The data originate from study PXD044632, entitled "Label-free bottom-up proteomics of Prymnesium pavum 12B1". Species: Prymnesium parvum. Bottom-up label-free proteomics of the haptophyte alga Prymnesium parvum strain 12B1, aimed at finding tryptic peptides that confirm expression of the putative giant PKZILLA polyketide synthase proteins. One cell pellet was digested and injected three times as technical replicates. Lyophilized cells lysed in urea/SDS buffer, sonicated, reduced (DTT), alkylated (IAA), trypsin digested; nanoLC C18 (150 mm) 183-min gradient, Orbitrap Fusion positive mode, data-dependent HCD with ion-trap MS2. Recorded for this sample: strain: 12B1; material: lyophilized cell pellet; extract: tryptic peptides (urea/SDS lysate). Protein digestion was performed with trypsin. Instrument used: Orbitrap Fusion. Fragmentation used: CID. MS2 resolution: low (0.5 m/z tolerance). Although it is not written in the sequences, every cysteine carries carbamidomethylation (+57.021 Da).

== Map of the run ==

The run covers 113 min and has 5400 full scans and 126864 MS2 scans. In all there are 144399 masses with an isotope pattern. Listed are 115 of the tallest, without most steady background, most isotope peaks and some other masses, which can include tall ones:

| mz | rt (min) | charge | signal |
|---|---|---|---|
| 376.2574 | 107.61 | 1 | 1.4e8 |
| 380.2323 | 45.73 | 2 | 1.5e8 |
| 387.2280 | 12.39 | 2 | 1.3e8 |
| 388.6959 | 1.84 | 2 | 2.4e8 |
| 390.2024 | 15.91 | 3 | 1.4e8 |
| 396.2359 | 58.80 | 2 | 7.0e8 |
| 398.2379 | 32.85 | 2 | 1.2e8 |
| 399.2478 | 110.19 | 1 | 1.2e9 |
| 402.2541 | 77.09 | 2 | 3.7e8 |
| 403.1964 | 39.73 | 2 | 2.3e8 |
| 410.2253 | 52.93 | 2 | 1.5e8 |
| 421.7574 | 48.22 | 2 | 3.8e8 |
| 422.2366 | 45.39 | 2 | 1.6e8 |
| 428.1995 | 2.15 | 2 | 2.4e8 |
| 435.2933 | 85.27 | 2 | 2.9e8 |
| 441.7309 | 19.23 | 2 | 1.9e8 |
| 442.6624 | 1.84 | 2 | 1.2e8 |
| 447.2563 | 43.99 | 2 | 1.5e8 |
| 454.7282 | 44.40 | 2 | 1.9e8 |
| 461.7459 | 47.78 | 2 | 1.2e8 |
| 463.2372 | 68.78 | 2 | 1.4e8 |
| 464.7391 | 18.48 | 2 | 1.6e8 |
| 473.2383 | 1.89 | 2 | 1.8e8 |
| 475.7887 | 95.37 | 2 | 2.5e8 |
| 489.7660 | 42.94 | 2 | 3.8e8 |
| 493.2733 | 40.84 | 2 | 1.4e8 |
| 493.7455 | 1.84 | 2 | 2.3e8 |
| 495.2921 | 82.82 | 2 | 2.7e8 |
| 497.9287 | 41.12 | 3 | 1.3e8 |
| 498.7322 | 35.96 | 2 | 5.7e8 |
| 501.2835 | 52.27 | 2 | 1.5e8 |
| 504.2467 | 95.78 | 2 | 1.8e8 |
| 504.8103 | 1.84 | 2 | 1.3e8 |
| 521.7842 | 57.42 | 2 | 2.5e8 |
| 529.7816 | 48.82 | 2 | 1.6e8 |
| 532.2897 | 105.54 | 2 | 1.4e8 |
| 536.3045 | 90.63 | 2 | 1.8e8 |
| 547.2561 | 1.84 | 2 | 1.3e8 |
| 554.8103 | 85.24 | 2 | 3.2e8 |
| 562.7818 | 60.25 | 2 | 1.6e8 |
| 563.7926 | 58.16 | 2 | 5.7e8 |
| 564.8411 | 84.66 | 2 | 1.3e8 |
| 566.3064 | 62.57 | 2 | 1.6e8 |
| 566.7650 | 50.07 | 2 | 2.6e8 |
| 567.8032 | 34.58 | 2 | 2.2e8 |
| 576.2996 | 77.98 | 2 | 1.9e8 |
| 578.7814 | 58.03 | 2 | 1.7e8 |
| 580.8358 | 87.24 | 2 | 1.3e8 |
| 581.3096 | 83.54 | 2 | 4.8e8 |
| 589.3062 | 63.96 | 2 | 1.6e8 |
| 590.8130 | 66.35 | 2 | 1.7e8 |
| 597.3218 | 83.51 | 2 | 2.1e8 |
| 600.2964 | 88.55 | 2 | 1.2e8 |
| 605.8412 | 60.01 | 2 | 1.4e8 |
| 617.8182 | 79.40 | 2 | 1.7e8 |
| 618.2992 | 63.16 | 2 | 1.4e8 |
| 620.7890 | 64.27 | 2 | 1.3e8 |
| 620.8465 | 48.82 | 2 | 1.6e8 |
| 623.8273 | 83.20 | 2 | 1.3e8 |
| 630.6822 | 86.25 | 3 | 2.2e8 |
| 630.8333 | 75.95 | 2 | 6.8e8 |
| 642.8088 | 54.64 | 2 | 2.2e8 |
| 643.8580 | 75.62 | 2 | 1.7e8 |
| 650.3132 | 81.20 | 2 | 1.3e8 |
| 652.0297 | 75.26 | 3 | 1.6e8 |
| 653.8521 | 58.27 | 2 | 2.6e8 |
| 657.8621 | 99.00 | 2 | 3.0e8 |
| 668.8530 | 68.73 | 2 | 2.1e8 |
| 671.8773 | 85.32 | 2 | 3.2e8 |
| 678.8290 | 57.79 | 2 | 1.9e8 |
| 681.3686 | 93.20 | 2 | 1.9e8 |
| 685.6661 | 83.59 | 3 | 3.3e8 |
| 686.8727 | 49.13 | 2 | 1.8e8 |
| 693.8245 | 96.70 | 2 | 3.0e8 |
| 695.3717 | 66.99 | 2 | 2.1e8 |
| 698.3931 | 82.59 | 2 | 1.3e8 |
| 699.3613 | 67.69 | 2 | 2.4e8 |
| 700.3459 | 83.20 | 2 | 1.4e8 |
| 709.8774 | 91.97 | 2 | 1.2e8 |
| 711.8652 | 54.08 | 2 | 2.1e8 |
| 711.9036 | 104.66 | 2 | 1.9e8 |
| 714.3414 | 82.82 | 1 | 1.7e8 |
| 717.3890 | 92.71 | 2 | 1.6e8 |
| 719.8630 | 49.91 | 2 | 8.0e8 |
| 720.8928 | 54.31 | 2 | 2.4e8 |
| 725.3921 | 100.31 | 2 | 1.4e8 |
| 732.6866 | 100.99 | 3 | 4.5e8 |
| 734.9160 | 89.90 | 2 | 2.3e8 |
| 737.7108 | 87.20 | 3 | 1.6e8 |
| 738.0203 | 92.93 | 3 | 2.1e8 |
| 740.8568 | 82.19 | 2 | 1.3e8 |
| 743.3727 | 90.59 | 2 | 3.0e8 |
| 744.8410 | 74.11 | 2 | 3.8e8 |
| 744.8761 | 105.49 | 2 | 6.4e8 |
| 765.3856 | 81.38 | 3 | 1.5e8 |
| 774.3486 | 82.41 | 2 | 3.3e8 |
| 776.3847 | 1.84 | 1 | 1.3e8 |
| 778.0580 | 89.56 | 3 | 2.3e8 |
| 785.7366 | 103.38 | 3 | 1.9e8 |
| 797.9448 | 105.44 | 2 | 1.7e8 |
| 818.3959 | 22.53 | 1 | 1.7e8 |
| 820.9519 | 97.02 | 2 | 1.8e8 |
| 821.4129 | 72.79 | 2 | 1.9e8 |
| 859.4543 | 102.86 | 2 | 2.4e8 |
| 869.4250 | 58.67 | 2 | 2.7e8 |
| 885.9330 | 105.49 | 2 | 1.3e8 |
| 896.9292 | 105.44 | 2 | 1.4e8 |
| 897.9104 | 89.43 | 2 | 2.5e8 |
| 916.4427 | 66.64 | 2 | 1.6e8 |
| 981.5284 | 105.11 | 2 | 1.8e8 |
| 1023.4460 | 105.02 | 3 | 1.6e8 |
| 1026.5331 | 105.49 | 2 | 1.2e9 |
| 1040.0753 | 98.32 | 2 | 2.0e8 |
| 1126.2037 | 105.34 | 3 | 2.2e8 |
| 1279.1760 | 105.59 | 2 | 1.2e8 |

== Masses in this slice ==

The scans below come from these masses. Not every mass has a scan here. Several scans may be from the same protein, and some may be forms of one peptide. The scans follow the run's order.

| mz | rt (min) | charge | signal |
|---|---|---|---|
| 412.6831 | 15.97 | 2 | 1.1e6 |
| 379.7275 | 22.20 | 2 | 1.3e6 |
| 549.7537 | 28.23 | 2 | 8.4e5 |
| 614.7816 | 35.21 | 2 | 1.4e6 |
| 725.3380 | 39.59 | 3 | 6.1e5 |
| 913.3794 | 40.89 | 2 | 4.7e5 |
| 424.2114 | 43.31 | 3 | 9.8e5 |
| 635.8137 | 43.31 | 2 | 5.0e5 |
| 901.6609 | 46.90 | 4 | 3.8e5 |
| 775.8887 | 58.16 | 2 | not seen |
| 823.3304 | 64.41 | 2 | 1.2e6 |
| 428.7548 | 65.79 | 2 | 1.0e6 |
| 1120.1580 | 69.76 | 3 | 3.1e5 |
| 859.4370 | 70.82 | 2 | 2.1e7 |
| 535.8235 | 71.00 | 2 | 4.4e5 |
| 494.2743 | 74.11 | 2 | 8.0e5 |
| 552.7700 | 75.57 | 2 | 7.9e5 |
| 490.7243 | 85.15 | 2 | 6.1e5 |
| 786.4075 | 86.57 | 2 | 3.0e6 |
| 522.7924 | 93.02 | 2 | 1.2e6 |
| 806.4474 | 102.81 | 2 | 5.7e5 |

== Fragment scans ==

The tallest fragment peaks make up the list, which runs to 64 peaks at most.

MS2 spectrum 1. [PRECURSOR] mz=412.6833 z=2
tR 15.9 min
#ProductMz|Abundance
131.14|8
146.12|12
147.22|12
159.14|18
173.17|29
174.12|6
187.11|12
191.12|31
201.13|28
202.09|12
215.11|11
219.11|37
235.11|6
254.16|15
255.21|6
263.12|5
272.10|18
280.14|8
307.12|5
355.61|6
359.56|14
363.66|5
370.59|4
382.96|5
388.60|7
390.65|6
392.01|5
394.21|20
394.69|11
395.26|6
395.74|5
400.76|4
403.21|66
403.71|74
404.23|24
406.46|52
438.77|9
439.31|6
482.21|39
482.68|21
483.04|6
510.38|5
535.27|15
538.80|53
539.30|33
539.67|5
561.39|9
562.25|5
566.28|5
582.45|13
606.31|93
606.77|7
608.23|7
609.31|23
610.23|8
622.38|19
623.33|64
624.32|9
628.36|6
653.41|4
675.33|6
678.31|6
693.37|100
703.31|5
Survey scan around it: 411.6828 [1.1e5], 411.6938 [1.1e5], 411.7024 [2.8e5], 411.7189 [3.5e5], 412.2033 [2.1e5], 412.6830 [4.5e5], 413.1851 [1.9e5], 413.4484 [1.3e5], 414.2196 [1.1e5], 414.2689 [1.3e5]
Putative IDs:
1. MSAEVCK (prob. 0.95)
Peak identities:
a2 191.12
b2-18 201.13
b2 219.11
b3-18 272.10
y2 307.12
precursor-18(2+) 403.71
y4 535.27
y5 606.31
y6-18 675.33
b6 678.31
y6 693.37

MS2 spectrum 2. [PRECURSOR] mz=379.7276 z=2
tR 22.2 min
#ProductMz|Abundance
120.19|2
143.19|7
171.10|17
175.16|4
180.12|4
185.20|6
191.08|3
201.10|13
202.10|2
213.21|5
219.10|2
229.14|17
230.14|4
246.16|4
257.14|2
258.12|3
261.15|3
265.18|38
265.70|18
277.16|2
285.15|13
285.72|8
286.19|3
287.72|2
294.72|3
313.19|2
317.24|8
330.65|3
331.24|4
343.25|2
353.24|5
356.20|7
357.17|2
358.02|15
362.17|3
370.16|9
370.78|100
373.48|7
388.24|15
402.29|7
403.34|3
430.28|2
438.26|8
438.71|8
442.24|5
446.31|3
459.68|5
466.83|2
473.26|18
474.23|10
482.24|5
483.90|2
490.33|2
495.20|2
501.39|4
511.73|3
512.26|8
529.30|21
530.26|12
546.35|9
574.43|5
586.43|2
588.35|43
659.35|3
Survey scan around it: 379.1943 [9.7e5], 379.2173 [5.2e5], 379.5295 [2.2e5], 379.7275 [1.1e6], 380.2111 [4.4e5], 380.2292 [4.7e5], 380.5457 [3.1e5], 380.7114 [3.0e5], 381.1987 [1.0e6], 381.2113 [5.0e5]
Putative IDs:
1. VASLAAAR (prob. 0.99)
Peak identities:
a2 143.19
b2 171.10
y1 175.16
y2-17 229.14
y2 246.16
b3 258.12
y3 317.24
a4 343.25
b4-18 353.24
precursor-18(2+) 370.78
y4 388.24
b5 442.24
b6-18 495.20
y5 501.39
y6 588.35
y7 659.35

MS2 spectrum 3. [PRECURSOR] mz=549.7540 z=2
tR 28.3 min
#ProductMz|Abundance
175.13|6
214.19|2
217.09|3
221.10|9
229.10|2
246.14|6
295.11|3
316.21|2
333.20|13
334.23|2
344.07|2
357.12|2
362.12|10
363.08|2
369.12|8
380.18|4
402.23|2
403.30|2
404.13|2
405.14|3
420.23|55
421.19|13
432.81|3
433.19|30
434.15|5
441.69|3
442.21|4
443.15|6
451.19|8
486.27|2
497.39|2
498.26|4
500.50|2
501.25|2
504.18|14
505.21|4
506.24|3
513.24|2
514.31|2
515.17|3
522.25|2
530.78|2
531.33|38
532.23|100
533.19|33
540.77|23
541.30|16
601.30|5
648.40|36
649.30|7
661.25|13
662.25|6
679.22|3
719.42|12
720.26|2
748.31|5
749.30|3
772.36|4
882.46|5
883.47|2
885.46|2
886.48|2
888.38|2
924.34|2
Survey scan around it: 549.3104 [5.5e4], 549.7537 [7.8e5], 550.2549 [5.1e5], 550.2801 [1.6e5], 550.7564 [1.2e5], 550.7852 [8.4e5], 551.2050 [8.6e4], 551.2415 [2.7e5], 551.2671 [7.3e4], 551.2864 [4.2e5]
Putative IDs:
1. ESYAVESSAR (prob. 0.99)
Peak identities:
y1 175.13
b2 217.09
y2-17 229.10
y2 246.14
y3 333.20
b3-18 362.12
b3-18 13C 363.08
b3 380.18
y4-18 402.23
y4 420.23
y4 13C 421.19
b4-18 433.19
b4-18 13C 434.15
y8(2+) 441.69
b4 451.19
a5 522.25
b5-18 or y5-17 532.23
precursor-18(2+) 540.77
y6 648.40
y6 13C 649.30
b6-18 661.25
b6-18 13C 662.25
b6 679.22
y7 719.42
y7 13C 720.26
b7-18 748.31
y8 882.46
y8 13C 883.47
b9 924.34

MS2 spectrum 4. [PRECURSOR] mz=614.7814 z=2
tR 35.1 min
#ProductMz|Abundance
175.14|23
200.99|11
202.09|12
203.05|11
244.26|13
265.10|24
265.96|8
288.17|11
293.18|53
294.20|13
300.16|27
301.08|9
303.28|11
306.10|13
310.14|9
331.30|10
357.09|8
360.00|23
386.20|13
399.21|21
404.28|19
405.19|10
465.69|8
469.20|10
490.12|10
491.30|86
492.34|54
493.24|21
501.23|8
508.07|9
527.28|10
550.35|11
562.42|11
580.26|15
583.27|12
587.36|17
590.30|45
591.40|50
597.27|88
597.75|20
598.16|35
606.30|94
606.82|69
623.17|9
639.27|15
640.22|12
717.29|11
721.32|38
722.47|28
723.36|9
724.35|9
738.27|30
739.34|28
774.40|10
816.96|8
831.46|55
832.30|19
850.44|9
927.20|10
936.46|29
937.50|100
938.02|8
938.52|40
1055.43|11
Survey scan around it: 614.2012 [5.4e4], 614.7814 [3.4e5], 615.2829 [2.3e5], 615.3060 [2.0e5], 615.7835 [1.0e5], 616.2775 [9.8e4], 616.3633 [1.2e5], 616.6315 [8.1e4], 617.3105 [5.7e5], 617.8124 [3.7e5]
Putative IDs:
1. YESQMVSTGAR (prob. 0.99)
Peak identities:
y1 175.14
a2 265.10
b2 293.18
y3 303.28
y4-18 386.20
y4 404.28
b4-18 490.12
y5 491.30
b4 508.07
y6 590.30
b5 639.27
y7 721.32
b6 738.27
y9 936.46

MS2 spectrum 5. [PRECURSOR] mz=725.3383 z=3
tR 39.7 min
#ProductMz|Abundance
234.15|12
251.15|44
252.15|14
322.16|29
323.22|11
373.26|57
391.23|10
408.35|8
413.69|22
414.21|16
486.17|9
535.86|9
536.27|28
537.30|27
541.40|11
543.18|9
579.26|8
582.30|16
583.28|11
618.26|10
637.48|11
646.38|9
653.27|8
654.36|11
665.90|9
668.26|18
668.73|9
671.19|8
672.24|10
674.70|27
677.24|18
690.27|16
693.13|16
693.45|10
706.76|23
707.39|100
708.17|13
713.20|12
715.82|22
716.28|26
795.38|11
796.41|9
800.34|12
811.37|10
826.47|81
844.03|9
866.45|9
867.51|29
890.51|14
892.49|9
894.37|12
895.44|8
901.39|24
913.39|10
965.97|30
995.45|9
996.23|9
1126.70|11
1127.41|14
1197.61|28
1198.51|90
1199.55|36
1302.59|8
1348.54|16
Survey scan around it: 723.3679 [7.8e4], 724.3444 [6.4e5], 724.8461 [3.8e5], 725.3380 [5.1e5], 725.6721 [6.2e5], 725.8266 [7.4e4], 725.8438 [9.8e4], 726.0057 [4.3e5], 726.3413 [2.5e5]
Putative IDs:
1. GSVEDSASTEKEQPDAAVPEK (prob. 0.90)
Peak identities:
y3 373.26
y5 543.18
b7 646.38
b13-18(2+) 665.90
y12(2+) 671.19
b13(2+) 674.70
y15(2+) 800.34
y8 826.47
y16(2+) 844.03
b18-18(2+) or y17-18(2+) 892.49
y17(2+) or b18(2+) 901.39
y18(2+) 965.97
b13 1348.54

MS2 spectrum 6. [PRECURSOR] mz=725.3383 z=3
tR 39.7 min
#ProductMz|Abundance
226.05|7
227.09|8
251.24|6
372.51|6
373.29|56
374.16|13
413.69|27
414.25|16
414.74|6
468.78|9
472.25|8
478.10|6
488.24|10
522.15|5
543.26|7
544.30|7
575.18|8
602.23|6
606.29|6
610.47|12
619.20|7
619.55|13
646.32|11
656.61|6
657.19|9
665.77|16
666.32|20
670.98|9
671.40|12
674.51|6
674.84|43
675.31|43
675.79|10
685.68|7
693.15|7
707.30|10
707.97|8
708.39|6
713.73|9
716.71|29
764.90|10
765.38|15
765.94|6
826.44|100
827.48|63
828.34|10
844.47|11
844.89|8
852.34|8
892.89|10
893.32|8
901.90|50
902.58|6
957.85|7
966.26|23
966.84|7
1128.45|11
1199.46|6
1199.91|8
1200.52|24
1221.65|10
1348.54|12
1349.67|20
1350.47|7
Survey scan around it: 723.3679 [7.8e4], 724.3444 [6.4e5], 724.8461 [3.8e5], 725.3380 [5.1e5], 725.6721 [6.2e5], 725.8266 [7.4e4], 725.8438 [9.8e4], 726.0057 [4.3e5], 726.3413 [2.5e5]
Same precursor as scan 5 and at about the same time. Shared peaks include scan 5's b7, b13, b13(2+), y3, y5, y8, y12(2+) and y18(2+).
Putative IDs:
1. GSVEDSASTEKEQPDAAVPEK (prob. 0.99)
Peak identities:
y3 373.29
y3 13C 374.16
y8(2+) 413.69
y4 472.25
b5 488.24
y5 543.26
b6 575.18
y11(2+) 606.29
b7 646.32
b13-18(2+) 665.77
y12(2+) 670.98
b13(2+) 674.84
y14(2+) 764.90
y8 826.44
y8 13C 827.48
b17(2+) 852.34
y17(2+) or b18(2+) 901.90
y18(2+) 966.26
b13 1348.54

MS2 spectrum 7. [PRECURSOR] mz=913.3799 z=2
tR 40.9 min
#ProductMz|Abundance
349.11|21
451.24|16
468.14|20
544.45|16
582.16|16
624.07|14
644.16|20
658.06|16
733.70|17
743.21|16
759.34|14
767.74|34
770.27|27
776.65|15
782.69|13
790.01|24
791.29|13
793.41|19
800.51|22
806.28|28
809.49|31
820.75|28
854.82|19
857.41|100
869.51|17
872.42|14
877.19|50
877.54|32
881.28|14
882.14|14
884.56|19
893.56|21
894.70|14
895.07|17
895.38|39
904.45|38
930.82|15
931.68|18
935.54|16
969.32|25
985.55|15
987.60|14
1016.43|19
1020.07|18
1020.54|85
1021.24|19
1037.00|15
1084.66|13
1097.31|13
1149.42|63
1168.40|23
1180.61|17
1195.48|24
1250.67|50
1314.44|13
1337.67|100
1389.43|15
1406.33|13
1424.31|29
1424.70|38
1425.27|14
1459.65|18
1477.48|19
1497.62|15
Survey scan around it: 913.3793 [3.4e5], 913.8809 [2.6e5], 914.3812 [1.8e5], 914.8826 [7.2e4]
Putative IDs:
1. SGEQSSTEYDETYTTK (prob. 0.99)
Peak identities:
y3 349.11
b8 806.28
y7 857.41
precursor-18(2+) 904.45
b9 969.32
y8 1020.54
y9 1149.42
b11-18 1195.48
y10 1250.67
b12 1314.44
y11 1337.67
y12 1424.70
b13-18 1459.65
b13 1477.48

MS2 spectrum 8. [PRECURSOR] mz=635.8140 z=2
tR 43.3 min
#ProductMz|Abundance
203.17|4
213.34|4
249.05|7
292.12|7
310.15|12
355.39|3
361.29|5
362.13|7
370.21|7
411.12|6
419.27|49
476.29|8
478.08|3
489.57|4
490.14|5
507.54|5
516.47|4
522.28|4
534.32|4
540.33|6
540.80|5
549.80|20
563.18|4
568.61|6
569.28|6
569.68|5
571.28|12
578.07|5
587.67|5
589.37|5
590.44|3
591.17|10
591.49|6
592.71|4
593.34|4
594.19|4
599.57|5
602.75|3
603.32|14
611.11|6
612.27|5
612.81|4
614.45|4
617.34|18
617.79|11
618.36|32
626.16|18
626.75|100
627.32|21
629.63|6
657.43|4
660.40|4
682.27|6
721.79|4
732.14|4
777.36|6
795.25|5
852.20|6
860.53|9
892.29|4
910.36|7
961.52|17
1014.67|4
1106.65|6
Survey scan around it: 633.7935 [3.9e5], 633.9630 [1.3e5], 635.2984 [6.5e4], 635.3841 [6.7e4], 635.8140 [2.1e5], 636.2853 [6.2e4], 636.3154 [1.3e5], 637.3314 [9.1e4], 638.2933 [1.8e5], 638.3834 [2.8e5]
Putative IDs:
1. DGHTEAAIDLTK (prob. 0.99)
Peak identities:
b3-18 292.12
b3 310.15
y3 361.29
b4 411.12
y4 476.29
b5-18 522.28
b5 540.33
y10(2+) 549.80
y5-18 571.28
y5 589.37
precursor-18(2+) 626.75
y6 660.40
b7 682.27
b8-18 777.36
y8 860.53
b9-18 892.29
b9 910.36
y9 961.52

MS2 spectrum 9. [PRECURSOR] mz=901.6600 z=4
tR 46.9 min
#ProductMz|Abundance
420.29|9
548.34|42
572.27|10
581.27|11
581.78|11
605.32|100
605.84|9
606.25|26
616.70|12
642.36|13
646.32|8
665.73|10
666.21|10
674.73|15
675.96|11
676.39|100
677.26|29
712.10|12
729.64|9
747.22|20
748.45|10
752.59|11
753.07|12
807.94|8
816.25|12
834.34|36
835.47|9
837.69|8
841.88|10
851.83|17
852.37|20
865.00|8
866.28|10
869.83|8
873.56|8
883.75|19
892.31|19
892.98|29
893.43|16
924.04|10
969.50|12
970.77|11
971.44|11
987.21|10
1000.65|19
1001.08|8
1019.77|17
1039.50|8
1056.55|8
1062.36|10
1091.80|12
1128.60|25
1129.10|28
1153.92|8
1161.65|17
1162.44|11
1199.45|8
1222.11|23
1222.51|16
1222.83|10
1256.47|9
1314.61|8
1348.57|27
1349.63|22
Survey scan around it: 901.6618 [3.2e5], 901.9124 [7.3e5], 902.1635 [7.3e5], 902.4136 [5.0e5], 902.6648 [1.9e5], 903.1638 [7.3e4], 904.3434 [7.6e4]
Compared with scan 6, the neutral mass is about 1429.62 Da heavier. Shared peaks include scan 6's b7 and b13. Shifted by that mass, divided by the ion's charge: that scan's y8(2+) to 1128.60 (y24(2+) here).
Putative IDs:
1. GSVEDSASTEKEQPDAAVPEKSEAPTESAAGGASGEK (prob. 0.90)
Peak identities:
y4 420.29
y6 548.34
y7 605.32
b7 646.32
y8 676.39
y8 13C 677.26
y10 or b9 834.34
y21(2+) 987.21
y24(2+) 1128.60
y35(3+) 1153.92
y13 1161.65
b24(2+) 1222.11
b13 1348.57
b13 13C 1349.63

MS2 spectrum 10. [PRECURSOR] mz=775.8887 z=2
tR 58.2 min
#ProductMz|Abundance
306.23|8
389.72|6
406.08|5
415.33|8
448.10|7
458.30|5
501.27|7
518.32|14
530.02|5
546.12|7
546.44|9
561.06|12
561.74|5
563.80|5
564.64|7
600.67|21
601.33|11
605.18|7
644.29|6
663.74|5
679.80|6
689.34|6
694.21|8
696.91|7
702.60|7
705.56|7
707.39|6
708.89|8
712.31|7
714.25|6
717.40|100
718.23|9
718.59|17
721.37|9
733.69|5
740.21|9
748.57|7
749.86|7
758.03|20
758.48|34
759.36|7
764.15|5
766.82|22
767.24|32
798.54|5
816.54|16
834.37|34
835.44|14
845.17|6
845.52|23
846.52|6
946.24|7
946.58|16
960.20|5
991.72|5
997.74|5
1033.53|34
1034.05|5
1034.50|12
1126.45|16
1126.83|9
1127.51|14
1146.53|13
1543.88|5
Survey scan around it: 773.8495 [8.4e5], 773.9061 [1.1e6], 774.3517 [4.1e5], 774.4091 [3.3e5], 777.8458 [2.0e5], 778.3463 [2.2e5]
Putative IDs:
1. VFSALSTQPNTTER (prob. 0.90)
Peak identities:
a3 306.23
b5 518.32
b6 605.18
y6 717.40
y6 13C 718.23
precursor-18(2+) 767.24
b8-18 816.54
b8 834.37
b8 13C 835.44
y7 845.52
y7 13C 846.52
y8 946.58
y9 1033.53
y10 or b11 1146.53

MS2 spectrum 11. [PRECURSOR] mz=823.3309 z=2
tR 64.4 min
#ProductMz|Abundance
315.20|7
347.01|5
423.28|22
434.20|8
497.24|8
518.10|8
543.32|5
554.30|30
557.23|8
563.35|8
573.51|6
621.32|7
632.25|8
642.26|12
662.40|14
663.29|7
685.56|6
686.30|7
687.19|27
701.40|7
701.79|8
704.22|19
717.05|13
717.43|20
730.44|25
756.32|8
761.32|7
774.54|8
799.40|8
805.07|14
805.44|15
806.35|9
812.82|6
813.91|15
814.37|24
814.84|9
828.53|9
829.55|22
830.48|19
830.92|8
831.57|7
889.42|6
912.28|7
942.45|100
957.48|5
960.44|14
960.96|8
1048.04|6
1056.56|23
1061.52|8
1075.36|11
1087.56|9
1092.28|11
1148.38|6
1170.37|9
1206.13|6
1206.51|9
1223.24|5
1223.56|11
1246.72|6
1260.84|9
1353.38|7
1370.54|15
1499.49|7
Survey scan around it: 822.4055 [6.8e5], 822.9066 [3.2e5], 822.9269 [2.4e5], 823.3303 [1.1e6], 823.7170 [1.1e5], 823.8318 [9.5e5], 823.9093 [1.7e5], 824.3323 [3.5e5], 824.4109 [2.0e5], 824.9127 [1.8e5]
Putative IDs:
1. GECENNPQYMFEK (prob. 0.99)
Peak identities:
b3 347.01
y3 423.28
y4 554.30
b6-18 686.30
b6-17 687.19
b6 704.22
y5 717.43
y11(2+) 730.44
precursor-18(2+) 814.37
b8-17 912.28
y7 942.45
y8 1056.56
b9-17 1075.36
b9 1092.28
y9 1170.37
b10-17 1206.51
b10 1223.56
b11-17 1353.38
b11 1370.54
b12 1499.49

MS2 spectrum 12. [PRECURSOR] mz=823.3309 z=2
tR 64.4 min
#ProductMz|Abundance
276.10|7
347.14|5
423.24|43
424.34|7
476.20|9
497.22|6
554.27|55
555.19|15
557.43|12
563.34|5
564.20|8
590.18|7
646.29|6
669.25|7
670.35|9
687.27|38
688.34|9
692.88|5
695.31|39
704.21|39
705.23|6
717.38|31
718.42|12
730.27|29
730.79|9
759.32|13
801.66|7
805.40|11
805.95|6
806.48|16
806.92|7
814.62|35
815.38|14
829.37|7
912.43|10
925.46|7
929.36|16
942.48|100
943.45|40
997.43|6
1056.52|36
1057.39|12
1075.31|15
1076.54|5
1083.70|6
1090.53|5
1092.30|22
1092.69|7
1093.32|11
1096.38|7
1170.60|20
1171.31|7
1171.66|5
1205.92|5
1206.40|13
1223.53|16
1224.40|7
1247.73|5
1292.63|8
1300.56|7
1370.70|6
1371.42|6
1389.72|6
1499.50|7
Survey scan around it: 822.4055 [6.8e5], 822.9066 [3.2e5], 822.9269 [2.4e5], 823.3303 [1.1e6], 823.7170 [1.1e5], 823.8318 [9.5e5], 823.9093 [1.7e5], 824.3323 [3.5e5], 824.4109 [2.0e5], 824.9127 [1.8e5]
Same precursor as scan 11 and at about the same time. Recurring here: scan 11's b12, y3, y4, y5, y7, y8, y9 and y11(2+).
Putative IDs:
1. GECENNPQYMFEK (prob. 0.99)
Peak identities:
y2 276.10
b3 347.14
y3 423.24
y3 13C 424.34
b4 476.20
y4 554.27
y4 13C 555.19
b5 590.18
b6-17 687.27
b6-17 13C 688.34
b6 704.21
b6 13C 705.23
y5 717.38
y5 13C 718.42
y11(2+) 730.27
precursor-18(2+) 814.62
b8-17 912.43
y7-17 925.46
b8 929.36
y7 942.48
y7 13C 943.45
y8 1056.52
y8 13C 1057.39
b9-17 1075.31
b9 1092.30
y9 1170.60
b10-17 1206.40
b10 1223.53
b10 13C 1224.40
b11 1370.70
b12 1499.50

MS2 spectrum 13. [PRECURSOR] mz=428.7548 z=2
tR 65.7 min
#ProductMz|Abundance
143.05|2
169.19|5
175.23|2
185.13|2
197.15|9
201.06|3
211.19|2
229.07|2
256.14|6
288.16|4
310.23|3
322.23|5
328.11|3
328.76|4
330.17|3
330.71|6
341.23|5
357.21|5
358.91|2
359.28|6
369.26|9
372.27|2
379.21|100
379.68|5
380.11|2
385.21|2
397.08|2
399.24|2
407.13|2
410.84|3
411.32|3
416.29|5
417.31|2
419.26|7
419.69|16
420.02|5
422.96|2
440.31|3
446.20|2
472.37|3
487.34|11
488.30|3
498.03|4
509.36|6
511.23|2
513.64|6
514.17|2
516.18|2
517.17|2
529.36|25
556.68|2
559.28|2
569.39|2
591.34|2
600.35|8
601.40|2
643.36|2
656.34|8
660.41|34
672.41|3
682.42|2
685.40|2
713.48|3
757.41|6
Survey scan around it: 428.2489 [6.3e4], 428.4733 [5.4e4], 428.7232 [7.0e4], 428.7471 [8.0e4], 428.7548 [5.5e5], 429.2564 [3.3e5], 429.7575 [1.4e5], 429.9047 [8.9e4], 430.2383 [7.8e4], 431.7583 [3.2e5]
Putative IDs:
1. VPMGIALR (prob. 0.99)
Peak identities:
a2 169.19
y1 175.23
b2 197.15
y2 288.16
b3-18 310.23
b3 328.11
y3-18 341.23
a4 357.21
y3 359.28
y7(2+) 379.21
b4 385.21
precursor-18(2+) 419.69
y4 472.37
y5 529.36
y6 660.41
b7 682.42
y7 757.41

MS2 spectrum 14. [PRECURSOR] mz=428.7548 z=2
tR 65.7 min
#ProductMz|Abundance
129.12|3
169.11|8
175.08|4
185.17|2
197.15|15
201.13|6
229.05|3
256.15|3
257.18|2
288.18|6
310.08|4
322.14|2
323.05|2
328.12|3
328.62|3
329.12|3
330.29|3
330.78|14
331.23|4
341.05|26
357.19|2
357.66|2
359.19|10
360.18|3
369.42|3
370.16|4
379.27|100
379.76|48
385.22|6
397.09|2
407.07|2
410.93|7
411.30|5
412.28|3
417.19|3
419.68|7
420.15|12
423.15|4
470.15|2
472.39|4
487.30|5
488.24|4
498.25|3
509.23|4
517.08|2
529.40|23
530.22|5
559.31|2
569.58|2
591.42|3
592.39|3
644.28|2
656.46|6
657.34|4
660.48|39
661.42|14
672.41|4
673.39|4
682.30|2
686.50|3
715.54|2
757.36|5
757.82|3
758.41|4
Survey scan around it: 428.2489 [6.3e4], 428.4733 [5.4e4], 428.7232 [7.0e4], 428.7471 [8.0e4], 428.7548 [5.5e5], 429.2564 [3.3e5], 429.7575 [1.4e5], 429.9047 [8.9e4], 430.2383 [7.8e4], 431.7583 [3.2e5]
The same precursor as scan 13 and at about the same time. Shared peaks include that scan's y1, y2, y3, y4, y5, y6, y7 and y7(2+).
Putative IDs:
1. VPMGIALR (prob. 0.99)
Peak identities:
a2 169.11
y1 175.08
b2 197.15
y2 288.18
b3 328.12
y6(2+) 330.78
y3 359.19
y3 13C 360.18
y7(2+) 379.27
b4 385.22
y4 472.39
b5 498.25
y5 529.40
y5 13C 530.22
y6 660.48
y6 13C 661.42
y7 757.36

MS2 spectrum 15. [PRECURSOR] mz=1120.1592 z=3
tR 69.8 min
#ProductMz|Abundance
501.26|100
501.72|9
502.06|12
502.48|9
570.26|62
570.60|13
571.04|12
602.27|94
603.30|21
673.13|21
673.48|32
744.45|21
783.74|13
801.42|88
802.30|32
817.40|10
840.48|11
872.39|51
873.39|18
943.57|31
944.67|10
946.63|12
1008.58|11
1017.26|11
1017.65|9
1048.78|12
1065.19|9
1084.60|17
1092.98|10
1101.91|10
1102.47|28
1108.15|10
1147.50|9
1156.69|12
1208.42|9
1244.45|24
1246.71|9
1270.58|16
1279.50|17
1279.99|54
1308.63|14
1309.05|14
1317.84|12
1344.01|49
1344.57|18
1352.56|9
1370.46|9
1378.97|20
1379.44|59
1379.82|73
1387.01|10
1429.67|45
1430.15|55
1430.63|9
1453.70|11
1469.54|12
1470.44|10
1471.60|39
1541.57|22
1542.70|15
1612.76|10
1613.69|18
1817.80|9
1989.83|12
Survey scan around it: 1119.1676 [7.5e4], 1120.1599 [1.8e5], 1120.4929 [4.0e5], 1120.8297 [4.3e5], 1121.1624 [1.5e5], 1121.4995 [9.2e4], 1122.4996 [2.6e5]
Putative IDs:
1. ATGDPQPGGGESESSLAADDAQSSEAAAGAATPADAK (prob. 0.90)
Peak identities:
y5 501.26
b6 570.26
y6 602.27
y6 13C 603.30
y7 673.48
y8 744.45
y9 801.42
y9 13C 802.30
y10 872.39
y10 13C 873.39
y11 943.57
y11 13C 944.67
b23(2+) 1065.19
b26(2+) 1208.42
b27(2+) 1244.45
b14 1270.58
b28(2+) 1279.99
y29-18(2+) 1309.05
y15 or y29(2+) 1317.84
b30(2+) 1344.01
b31(2+) 1379.44
b32(2+) 1429.67
b16-17 1453.70
b17 1541.57
b17 13C 1542.70
b18 1612.76
y20 1817.80

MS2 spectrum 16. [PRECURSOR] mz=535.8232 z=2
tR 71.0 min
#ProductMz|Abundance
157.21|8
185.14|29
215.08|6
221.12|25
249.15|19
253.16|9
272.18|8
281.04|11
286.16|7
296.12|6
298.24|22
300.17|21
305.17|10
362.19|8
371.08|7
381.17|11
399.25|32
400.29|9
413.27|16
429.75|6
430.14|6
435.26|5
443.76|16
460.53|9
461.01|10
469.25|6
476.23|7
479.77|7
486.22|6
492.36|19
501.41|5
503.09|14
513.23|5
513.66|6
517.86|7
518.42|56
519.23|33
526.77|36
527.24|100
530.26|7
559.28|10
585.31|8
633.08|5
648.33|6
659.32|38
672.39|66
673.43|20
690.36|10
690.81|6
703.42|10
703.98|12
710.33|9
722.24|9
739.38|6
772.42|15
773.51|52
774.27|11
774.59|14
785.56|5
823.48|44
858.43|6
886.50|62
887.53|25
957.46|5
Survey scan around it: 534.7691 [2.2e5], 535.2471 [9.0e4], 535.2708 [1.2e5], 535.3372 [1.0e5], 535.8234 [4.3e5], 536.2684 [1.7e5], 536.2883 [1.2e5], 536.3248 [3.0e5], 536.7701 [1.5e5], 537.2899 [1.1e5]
Putative IDs:
1. IAITPVDTLK (prob. 0.99)
Peak identities:
a2 157.21
b2 185.14
b3 298.24
b4-18 381.17
b4 399.25
b4 13C 400.29
y8(2+) 443.76
y4 476.23
precursor-18(2+) 527.24
y6 672.39
y6 13C 673.43
b7 710.33
y7 773.51
y8 886.50
y8 13C 887.53
y9 957.46

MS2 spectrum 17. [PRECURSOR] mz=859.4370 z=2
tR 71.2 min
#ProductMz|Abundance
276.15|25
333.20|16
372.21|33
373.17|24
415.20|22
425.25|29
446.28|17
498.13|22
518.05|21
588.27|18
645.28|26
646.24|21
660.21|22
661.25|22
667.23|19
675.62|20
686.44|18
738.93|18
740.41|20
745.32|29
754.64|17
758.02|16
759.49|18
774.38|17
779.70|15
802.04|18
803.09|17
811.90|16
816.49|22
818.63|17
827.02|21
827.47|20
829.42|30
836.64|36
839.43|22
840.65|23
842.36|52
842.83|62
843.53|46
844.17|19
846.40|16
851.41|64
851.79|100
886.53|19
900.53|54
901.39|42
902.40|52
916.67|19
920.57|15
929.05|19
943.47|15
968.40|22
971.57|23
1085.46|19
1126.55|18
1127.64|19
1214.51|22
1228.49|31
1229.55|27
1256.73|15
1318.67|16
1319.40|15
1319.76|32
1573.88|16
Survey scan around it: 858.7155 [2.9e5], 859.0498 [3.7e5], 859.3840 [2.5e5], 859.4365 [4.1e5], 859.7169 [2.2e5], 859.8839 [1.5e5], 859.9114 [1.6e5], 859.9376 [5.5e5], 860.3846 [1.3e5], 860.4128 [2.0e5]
Putative IDs: no peptide assigned

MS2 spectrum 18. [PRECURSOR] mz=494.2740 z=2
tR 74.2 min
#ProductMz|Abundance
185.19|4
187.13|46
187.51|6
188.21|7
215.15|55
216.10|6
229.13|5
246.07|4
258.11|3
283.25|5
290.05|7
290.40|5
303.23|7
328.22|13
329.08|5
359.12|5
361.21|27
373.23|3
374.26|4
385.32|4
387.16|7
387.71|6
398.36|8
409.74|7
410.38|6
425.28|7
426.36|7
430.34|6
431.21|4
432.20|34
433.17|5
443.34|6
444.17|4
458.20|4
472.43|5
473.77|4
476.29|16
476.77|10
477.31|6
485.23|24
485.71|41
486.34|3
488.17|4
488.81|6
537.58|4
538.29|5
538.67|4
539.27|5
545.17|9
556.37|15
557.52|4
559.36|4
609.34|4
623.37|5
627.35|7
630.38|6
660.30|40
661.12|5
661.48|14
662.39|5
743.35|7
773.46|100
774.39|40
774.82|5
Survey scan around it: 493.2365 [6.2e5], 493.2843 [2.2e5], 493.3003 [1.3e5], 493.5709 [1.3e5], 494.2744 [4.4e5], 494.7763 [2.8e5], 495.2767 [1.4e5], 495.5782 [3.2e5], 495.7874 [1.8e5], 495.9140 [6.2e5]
Putative IDs:
1. TLIDLAADR (prob. 0.99)
Peak identities:
a2 187.13
b2 215.15
y2 290.05
b3 328.22
y3 361.21
b4-18 425.28
y4 432.20
y4 13C 433.17
precursor-18(2+) 485.71
b5-18 538.29
y5 545.17
b5 556.37
b5 13C 557.52
b6-18 609.34
b6 627.35
y6 660.30
y6 13C 661.12
y7 773.46
y7 13C 774.39

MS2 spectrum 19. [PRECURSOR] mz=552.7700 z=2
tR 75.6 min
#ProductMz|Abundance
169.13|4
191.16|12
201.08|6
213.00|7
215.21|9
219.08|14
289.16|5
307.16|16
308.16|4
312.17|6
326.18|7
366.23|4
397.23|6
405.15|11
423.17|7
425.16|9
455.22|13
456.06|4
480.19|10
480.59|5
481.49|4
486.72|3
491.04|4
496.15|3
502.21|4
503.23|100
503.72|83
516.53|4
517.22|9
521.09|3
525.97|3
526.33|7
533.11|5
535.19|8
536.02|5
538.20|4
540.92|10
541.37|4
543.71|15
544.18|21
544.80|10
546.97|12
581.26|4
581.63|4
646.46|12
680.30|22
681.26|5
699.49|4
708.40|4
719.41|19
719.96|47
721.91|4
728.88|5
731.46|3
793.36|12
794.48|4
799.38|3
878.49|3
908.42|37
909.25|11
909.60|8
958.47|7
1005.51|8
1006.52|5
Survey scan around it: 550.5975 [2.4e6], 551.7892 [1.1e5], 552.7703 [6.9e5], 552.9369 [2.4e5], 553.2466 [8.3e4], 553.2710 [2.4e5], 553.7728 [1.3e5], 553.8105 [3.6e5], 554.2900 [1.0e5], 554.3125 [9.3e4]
Putative IDs:
1. VPDLEPFCK (prob. 0.99)
Peak identities:
a2 169.13
y2-18 289.16
y2 307.16
b3 312.17
b4 425.16
y8(2+) 503.23
a5 526.33
precursor-18(2+) 543.71
y5 680.30
y5 13C 681.26
y6 793.36
y6 13C 794.48
y7 908.42
y7 13C 909.25
b8 958.47
y8 1005.51
y8 13C 1006.52

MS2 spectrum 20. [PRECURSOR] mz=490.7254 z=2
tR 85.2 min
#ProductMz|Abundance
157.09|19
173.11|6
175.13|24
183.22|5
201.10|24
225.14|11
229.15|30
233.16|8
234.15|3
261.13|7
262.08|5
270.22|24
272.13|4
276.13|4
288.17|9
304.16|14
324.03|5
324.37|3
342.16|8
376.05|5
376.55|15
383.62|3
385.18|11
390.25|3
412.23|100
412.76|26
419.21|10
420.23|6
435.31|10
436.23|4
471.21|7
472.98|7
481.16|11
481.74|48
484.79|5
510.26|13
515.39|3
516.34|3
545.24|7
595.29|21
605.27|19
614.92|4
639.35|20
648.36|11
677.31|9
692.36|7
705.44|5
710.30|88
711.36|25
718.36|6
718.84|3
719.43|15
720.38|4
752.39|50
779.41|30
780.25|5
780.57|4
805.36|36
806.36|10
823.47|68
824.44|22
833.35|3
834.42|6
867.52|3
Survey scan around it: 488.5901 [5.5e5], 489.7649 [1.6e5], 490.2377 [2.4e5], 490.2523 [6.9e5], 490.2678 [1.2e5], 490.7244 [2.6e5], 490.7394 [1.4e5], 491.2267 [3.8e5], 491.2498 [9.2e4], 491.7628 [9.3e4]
Putative IDs:
1. LDFWDER (prob. 0.99)
Peak identities:
y1-18 157.09
y1 175.13
a2 201.10
b2 229.15
y2 304.16
y3 419.21
precursor-18(2+) 481.74
y4 605.27
b5 677.31
y5 752.39
b6 806.36
y6 867.52

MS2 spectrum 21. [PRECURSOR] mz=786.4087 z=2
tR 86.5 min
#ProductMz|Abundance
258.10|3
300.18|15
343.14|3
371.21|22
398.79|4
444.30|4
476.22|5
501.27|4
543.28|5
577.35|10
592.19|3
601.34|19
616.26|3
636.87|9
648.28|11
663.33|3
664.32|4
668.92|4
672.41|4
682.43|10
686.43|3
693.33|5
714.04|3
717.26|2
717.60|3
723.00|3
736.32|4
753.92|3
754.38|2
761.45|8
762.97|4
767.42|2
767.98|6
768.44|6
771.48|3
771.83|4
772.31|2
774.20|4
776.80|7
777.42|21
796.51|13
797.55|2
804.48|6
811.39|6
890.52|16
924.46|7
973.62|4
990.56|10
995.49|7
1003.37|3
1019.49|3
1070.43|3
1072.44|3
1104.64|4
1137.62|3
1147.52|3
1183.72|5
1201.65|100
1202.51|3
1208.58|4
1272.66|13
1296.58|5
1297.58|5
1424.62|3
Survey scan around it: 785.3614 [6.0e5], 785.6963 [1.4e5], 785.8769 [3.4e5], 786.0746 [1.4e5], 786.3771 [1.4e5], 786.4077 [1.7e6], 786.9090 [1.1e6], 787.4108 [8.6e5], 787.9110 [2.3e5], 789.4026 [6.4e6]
Putative IDs:
1. ADIAPTLEIATDDVK (prob. 0.99)
Peak identities:
b3 300.18
b4 371.21
y4 476.22
y5 577.35
y11(2+) 601.34
y12(2+) 636.87
y6 648.28
b7-18 664.32
b7 682.43
y7 761.45
precursor-18(2+) 777.42
b8 811.39
y8 890.52
b9 924.46
b10 995.49
y10 1104.64
y11 1201.65
y11 13C 1202.51
y12 1272.66

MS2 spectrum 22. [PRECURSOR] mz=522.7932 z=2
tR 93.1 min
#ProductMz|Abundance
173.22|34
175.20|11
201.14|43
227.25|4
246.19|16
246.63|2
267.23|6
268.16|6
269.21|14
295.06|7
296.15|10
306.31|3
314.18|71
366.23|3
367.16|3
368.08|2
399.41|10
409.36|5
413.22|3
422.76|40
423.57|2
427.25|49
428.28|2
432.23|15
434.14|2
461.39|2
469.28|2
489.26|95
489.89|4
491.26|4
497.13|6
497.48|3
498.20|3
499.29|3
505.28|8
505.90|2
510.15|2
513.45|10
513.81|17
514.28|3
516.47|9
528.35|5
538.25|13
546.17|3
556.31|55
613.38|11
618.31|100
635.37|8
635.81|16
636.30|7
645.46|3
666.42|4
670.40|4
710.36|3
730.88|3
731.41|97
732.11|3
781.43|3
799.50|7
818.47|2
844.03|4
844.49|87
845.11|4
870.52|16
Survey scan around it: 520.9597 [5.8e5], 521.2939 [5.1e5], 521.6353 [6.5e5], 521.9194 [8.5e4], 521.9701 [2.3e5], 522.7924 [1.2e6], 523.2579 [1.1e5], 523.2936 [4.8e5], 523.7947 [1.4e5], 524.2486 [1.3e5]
Putative IDs:
1. SLLLEGWAR (prob. 0.99)
Peak identities:
a2 173.22
y1 175.20
b2 201.14
y2 246.19
b3-18 296.15
b3 314.18
y6(2+) 366.23
b4-18 409.36
y7(2+) 422.76
b4 427.25
b4 13C 428.28
y3 432.23
y4 489.26
precursor-18(2+) 513.81
a5 528.35
b5-18 538.25
b5 556.31
b6 613.38
y5 618.31
y6 731.41
b7-18 781.43
b7 799.50
y7 844.49
b8 870.52

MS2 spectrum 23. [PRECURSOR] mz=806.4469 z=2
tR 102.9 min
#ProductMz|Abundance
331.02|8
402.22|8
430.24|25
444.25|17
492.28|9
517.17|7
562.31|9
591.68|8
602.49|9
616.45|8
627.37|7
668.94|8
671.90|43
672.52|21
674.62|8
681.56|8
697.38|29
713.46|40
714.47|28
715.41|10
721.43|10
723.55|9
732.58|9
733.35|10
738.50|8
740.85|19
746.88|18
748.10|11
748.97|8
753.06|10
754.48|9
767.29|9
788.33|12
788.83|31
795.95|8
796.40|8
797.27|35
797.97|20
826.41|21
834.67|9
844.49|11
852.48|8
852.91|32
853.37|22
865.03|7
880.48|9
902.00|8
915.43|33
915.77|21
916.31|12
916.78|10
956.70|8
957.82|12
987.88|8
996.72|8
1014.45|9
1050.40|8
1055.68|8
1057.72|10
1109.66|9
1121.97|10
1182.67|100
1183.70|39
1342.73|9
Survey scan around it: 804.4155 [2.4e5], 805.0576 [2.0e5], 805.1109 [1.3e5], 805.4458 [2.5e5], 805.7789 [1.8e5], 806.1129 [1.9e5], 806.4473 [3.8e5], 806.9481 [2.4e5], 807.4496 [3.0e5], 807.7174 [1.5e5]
Putative IDs:
1. LGVCPAVISVVCLPK (prob. 0.99)
Peak identities:
a4 402.22
b4 430.24
y4 517.17
y5 616.45
y12(2+) 671.90
b7 697.38
y6 715.41
y13(2+) 721.43
precursor-18(2+) 797.27
y8 915.43
y11 1182.67
y11 13C 1183.70
y12 1342.73

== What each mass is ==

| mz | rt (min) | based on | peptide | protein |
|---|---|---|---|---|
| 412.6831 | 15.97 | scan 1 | MSAEVCK | ShKT domain-containing protein (A0AB34IXB7) |
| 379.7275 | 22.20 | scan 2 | VASLAAAR | Fe-S cluster assembly protein SufD (A0AB34IRW6) |
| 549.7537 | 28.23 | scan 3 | ESYAVESSAR | STAS domain-containing protein (A0AB34IYD1) |
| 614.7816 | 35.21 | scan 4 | YESQMVSTGAR | Fe-S cluster assembly protein SufD (A0AB34IRW6) |
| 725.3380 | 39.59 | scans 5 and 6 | GSVEDSASTEKEQPDAAVPEK | ShKT domain-containing protein (A0AB34IXB7) |
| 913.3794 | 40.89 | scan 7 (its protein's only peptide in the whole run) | SGEQSSTEYDETYTTK | Transmembrane protein (A0AB34IKT6) (rests on one peptide) |
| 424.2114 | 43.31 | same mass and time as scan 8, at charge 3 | DGHTEAAIDLTK | 3,4-dihydroxy-2-butanone 4-phosphate synthase (A0AB34K7F1) |
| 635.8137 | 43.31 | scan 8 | DGHTEAAIDLTK | 3,4-dihydroxy-2-butanone 4-phosphate synthase (A0AB34K7F1) |
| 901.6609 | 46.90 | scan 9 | GSVEDSASTEKEQPDAAVPEKSEAPTESAAGGASGEK | ShKT domain-containing protein (A0AB34IXB7) |
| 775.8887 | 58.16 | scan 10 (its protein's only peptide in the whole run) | VFSALSTQPNTTER | Protein HGH1 homolog (A0AB34JY34) (rests on one peptide) |
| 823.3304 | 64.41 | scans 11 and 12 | GECENNPQYMFEK | ShKT domain-containing protein (A0AB34IXB7) |
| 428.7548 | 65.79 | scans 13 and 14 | VPMGIALR | ShKT domain-containing protein (A0AB34IXB7) |
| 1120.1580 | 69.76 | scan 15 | ATGDPQPGGGESESSLAADDAQSSEAAAGAATPADAK | ShKT domain-containing protein (A0AB34IXB7) |
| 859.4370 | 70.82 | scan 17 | unknown | - |
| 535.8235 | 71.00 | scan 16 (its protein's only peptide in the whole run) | IAITPVDTLK | ADP,ATP carrier protein (A0AB34JM09) (rests on one peptide) |
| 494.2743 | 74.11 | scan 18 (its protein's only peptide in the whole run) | TLIDLAADR | Ribonucleoside-diphosphate reductase (A0AB34IDI0) (rests on one peptide) |
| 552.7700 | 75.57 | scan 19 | VPDLEPFCK | 3,4-dihydroxy-2-butanone 4-phosphate synthase (A0AB34K7F1) |
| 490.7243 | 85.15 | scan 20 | LDFWDER | STAS domain-containing protein (A0AB34IYD1) |
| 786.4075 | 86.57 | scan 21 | ADIAPTLEIATDDVK | Fe-S cluster assembly protein SufD (A0AB34IRW6) |
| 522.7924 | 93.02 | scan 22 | SLLLEGWAR | Fe-S cluster assembly protein SufD (A0AB34IRW6) |
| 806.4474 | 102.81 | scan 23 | LGVCPAVISVVCLPK | Enoyl-CoA hydratase (A0AB34IS93) |

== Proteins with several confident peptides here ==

- Scans 1, 5, 6, 9, 11, 12, 13, 14 and 15: 6 peptides of ShKT domain-containing protein (AB1Y20_004588, A0AB34IXB7). These scans cover residues 38-50, 107-113, 202-209 and 223-296 of its 327 residues.
- Scans 2, 4, 21 and 22: 4 peptides of Fe-S cluster assembly protein SufD (AB1Y20_007775, A0AB34IRW6). These scans cover residues 64-71, 304-314, 406-420 and 450-458 of its 497 residues.
- Scans 3 and 20: 2 peptides of STAS domain-containing protein (AB1Y20_006536, A0AB34IYD1). These scans cover residues 161-167 and 294-303 of its 966 residues.
- Scans 8 and 19: 2 peptides of 3,4-dihydroxy-2-butanone 4-phosphate synthase (AB1Y20_000164, A0AB34K7F1). These scans cover residues 149-160 and 183-191 of its 215 residues.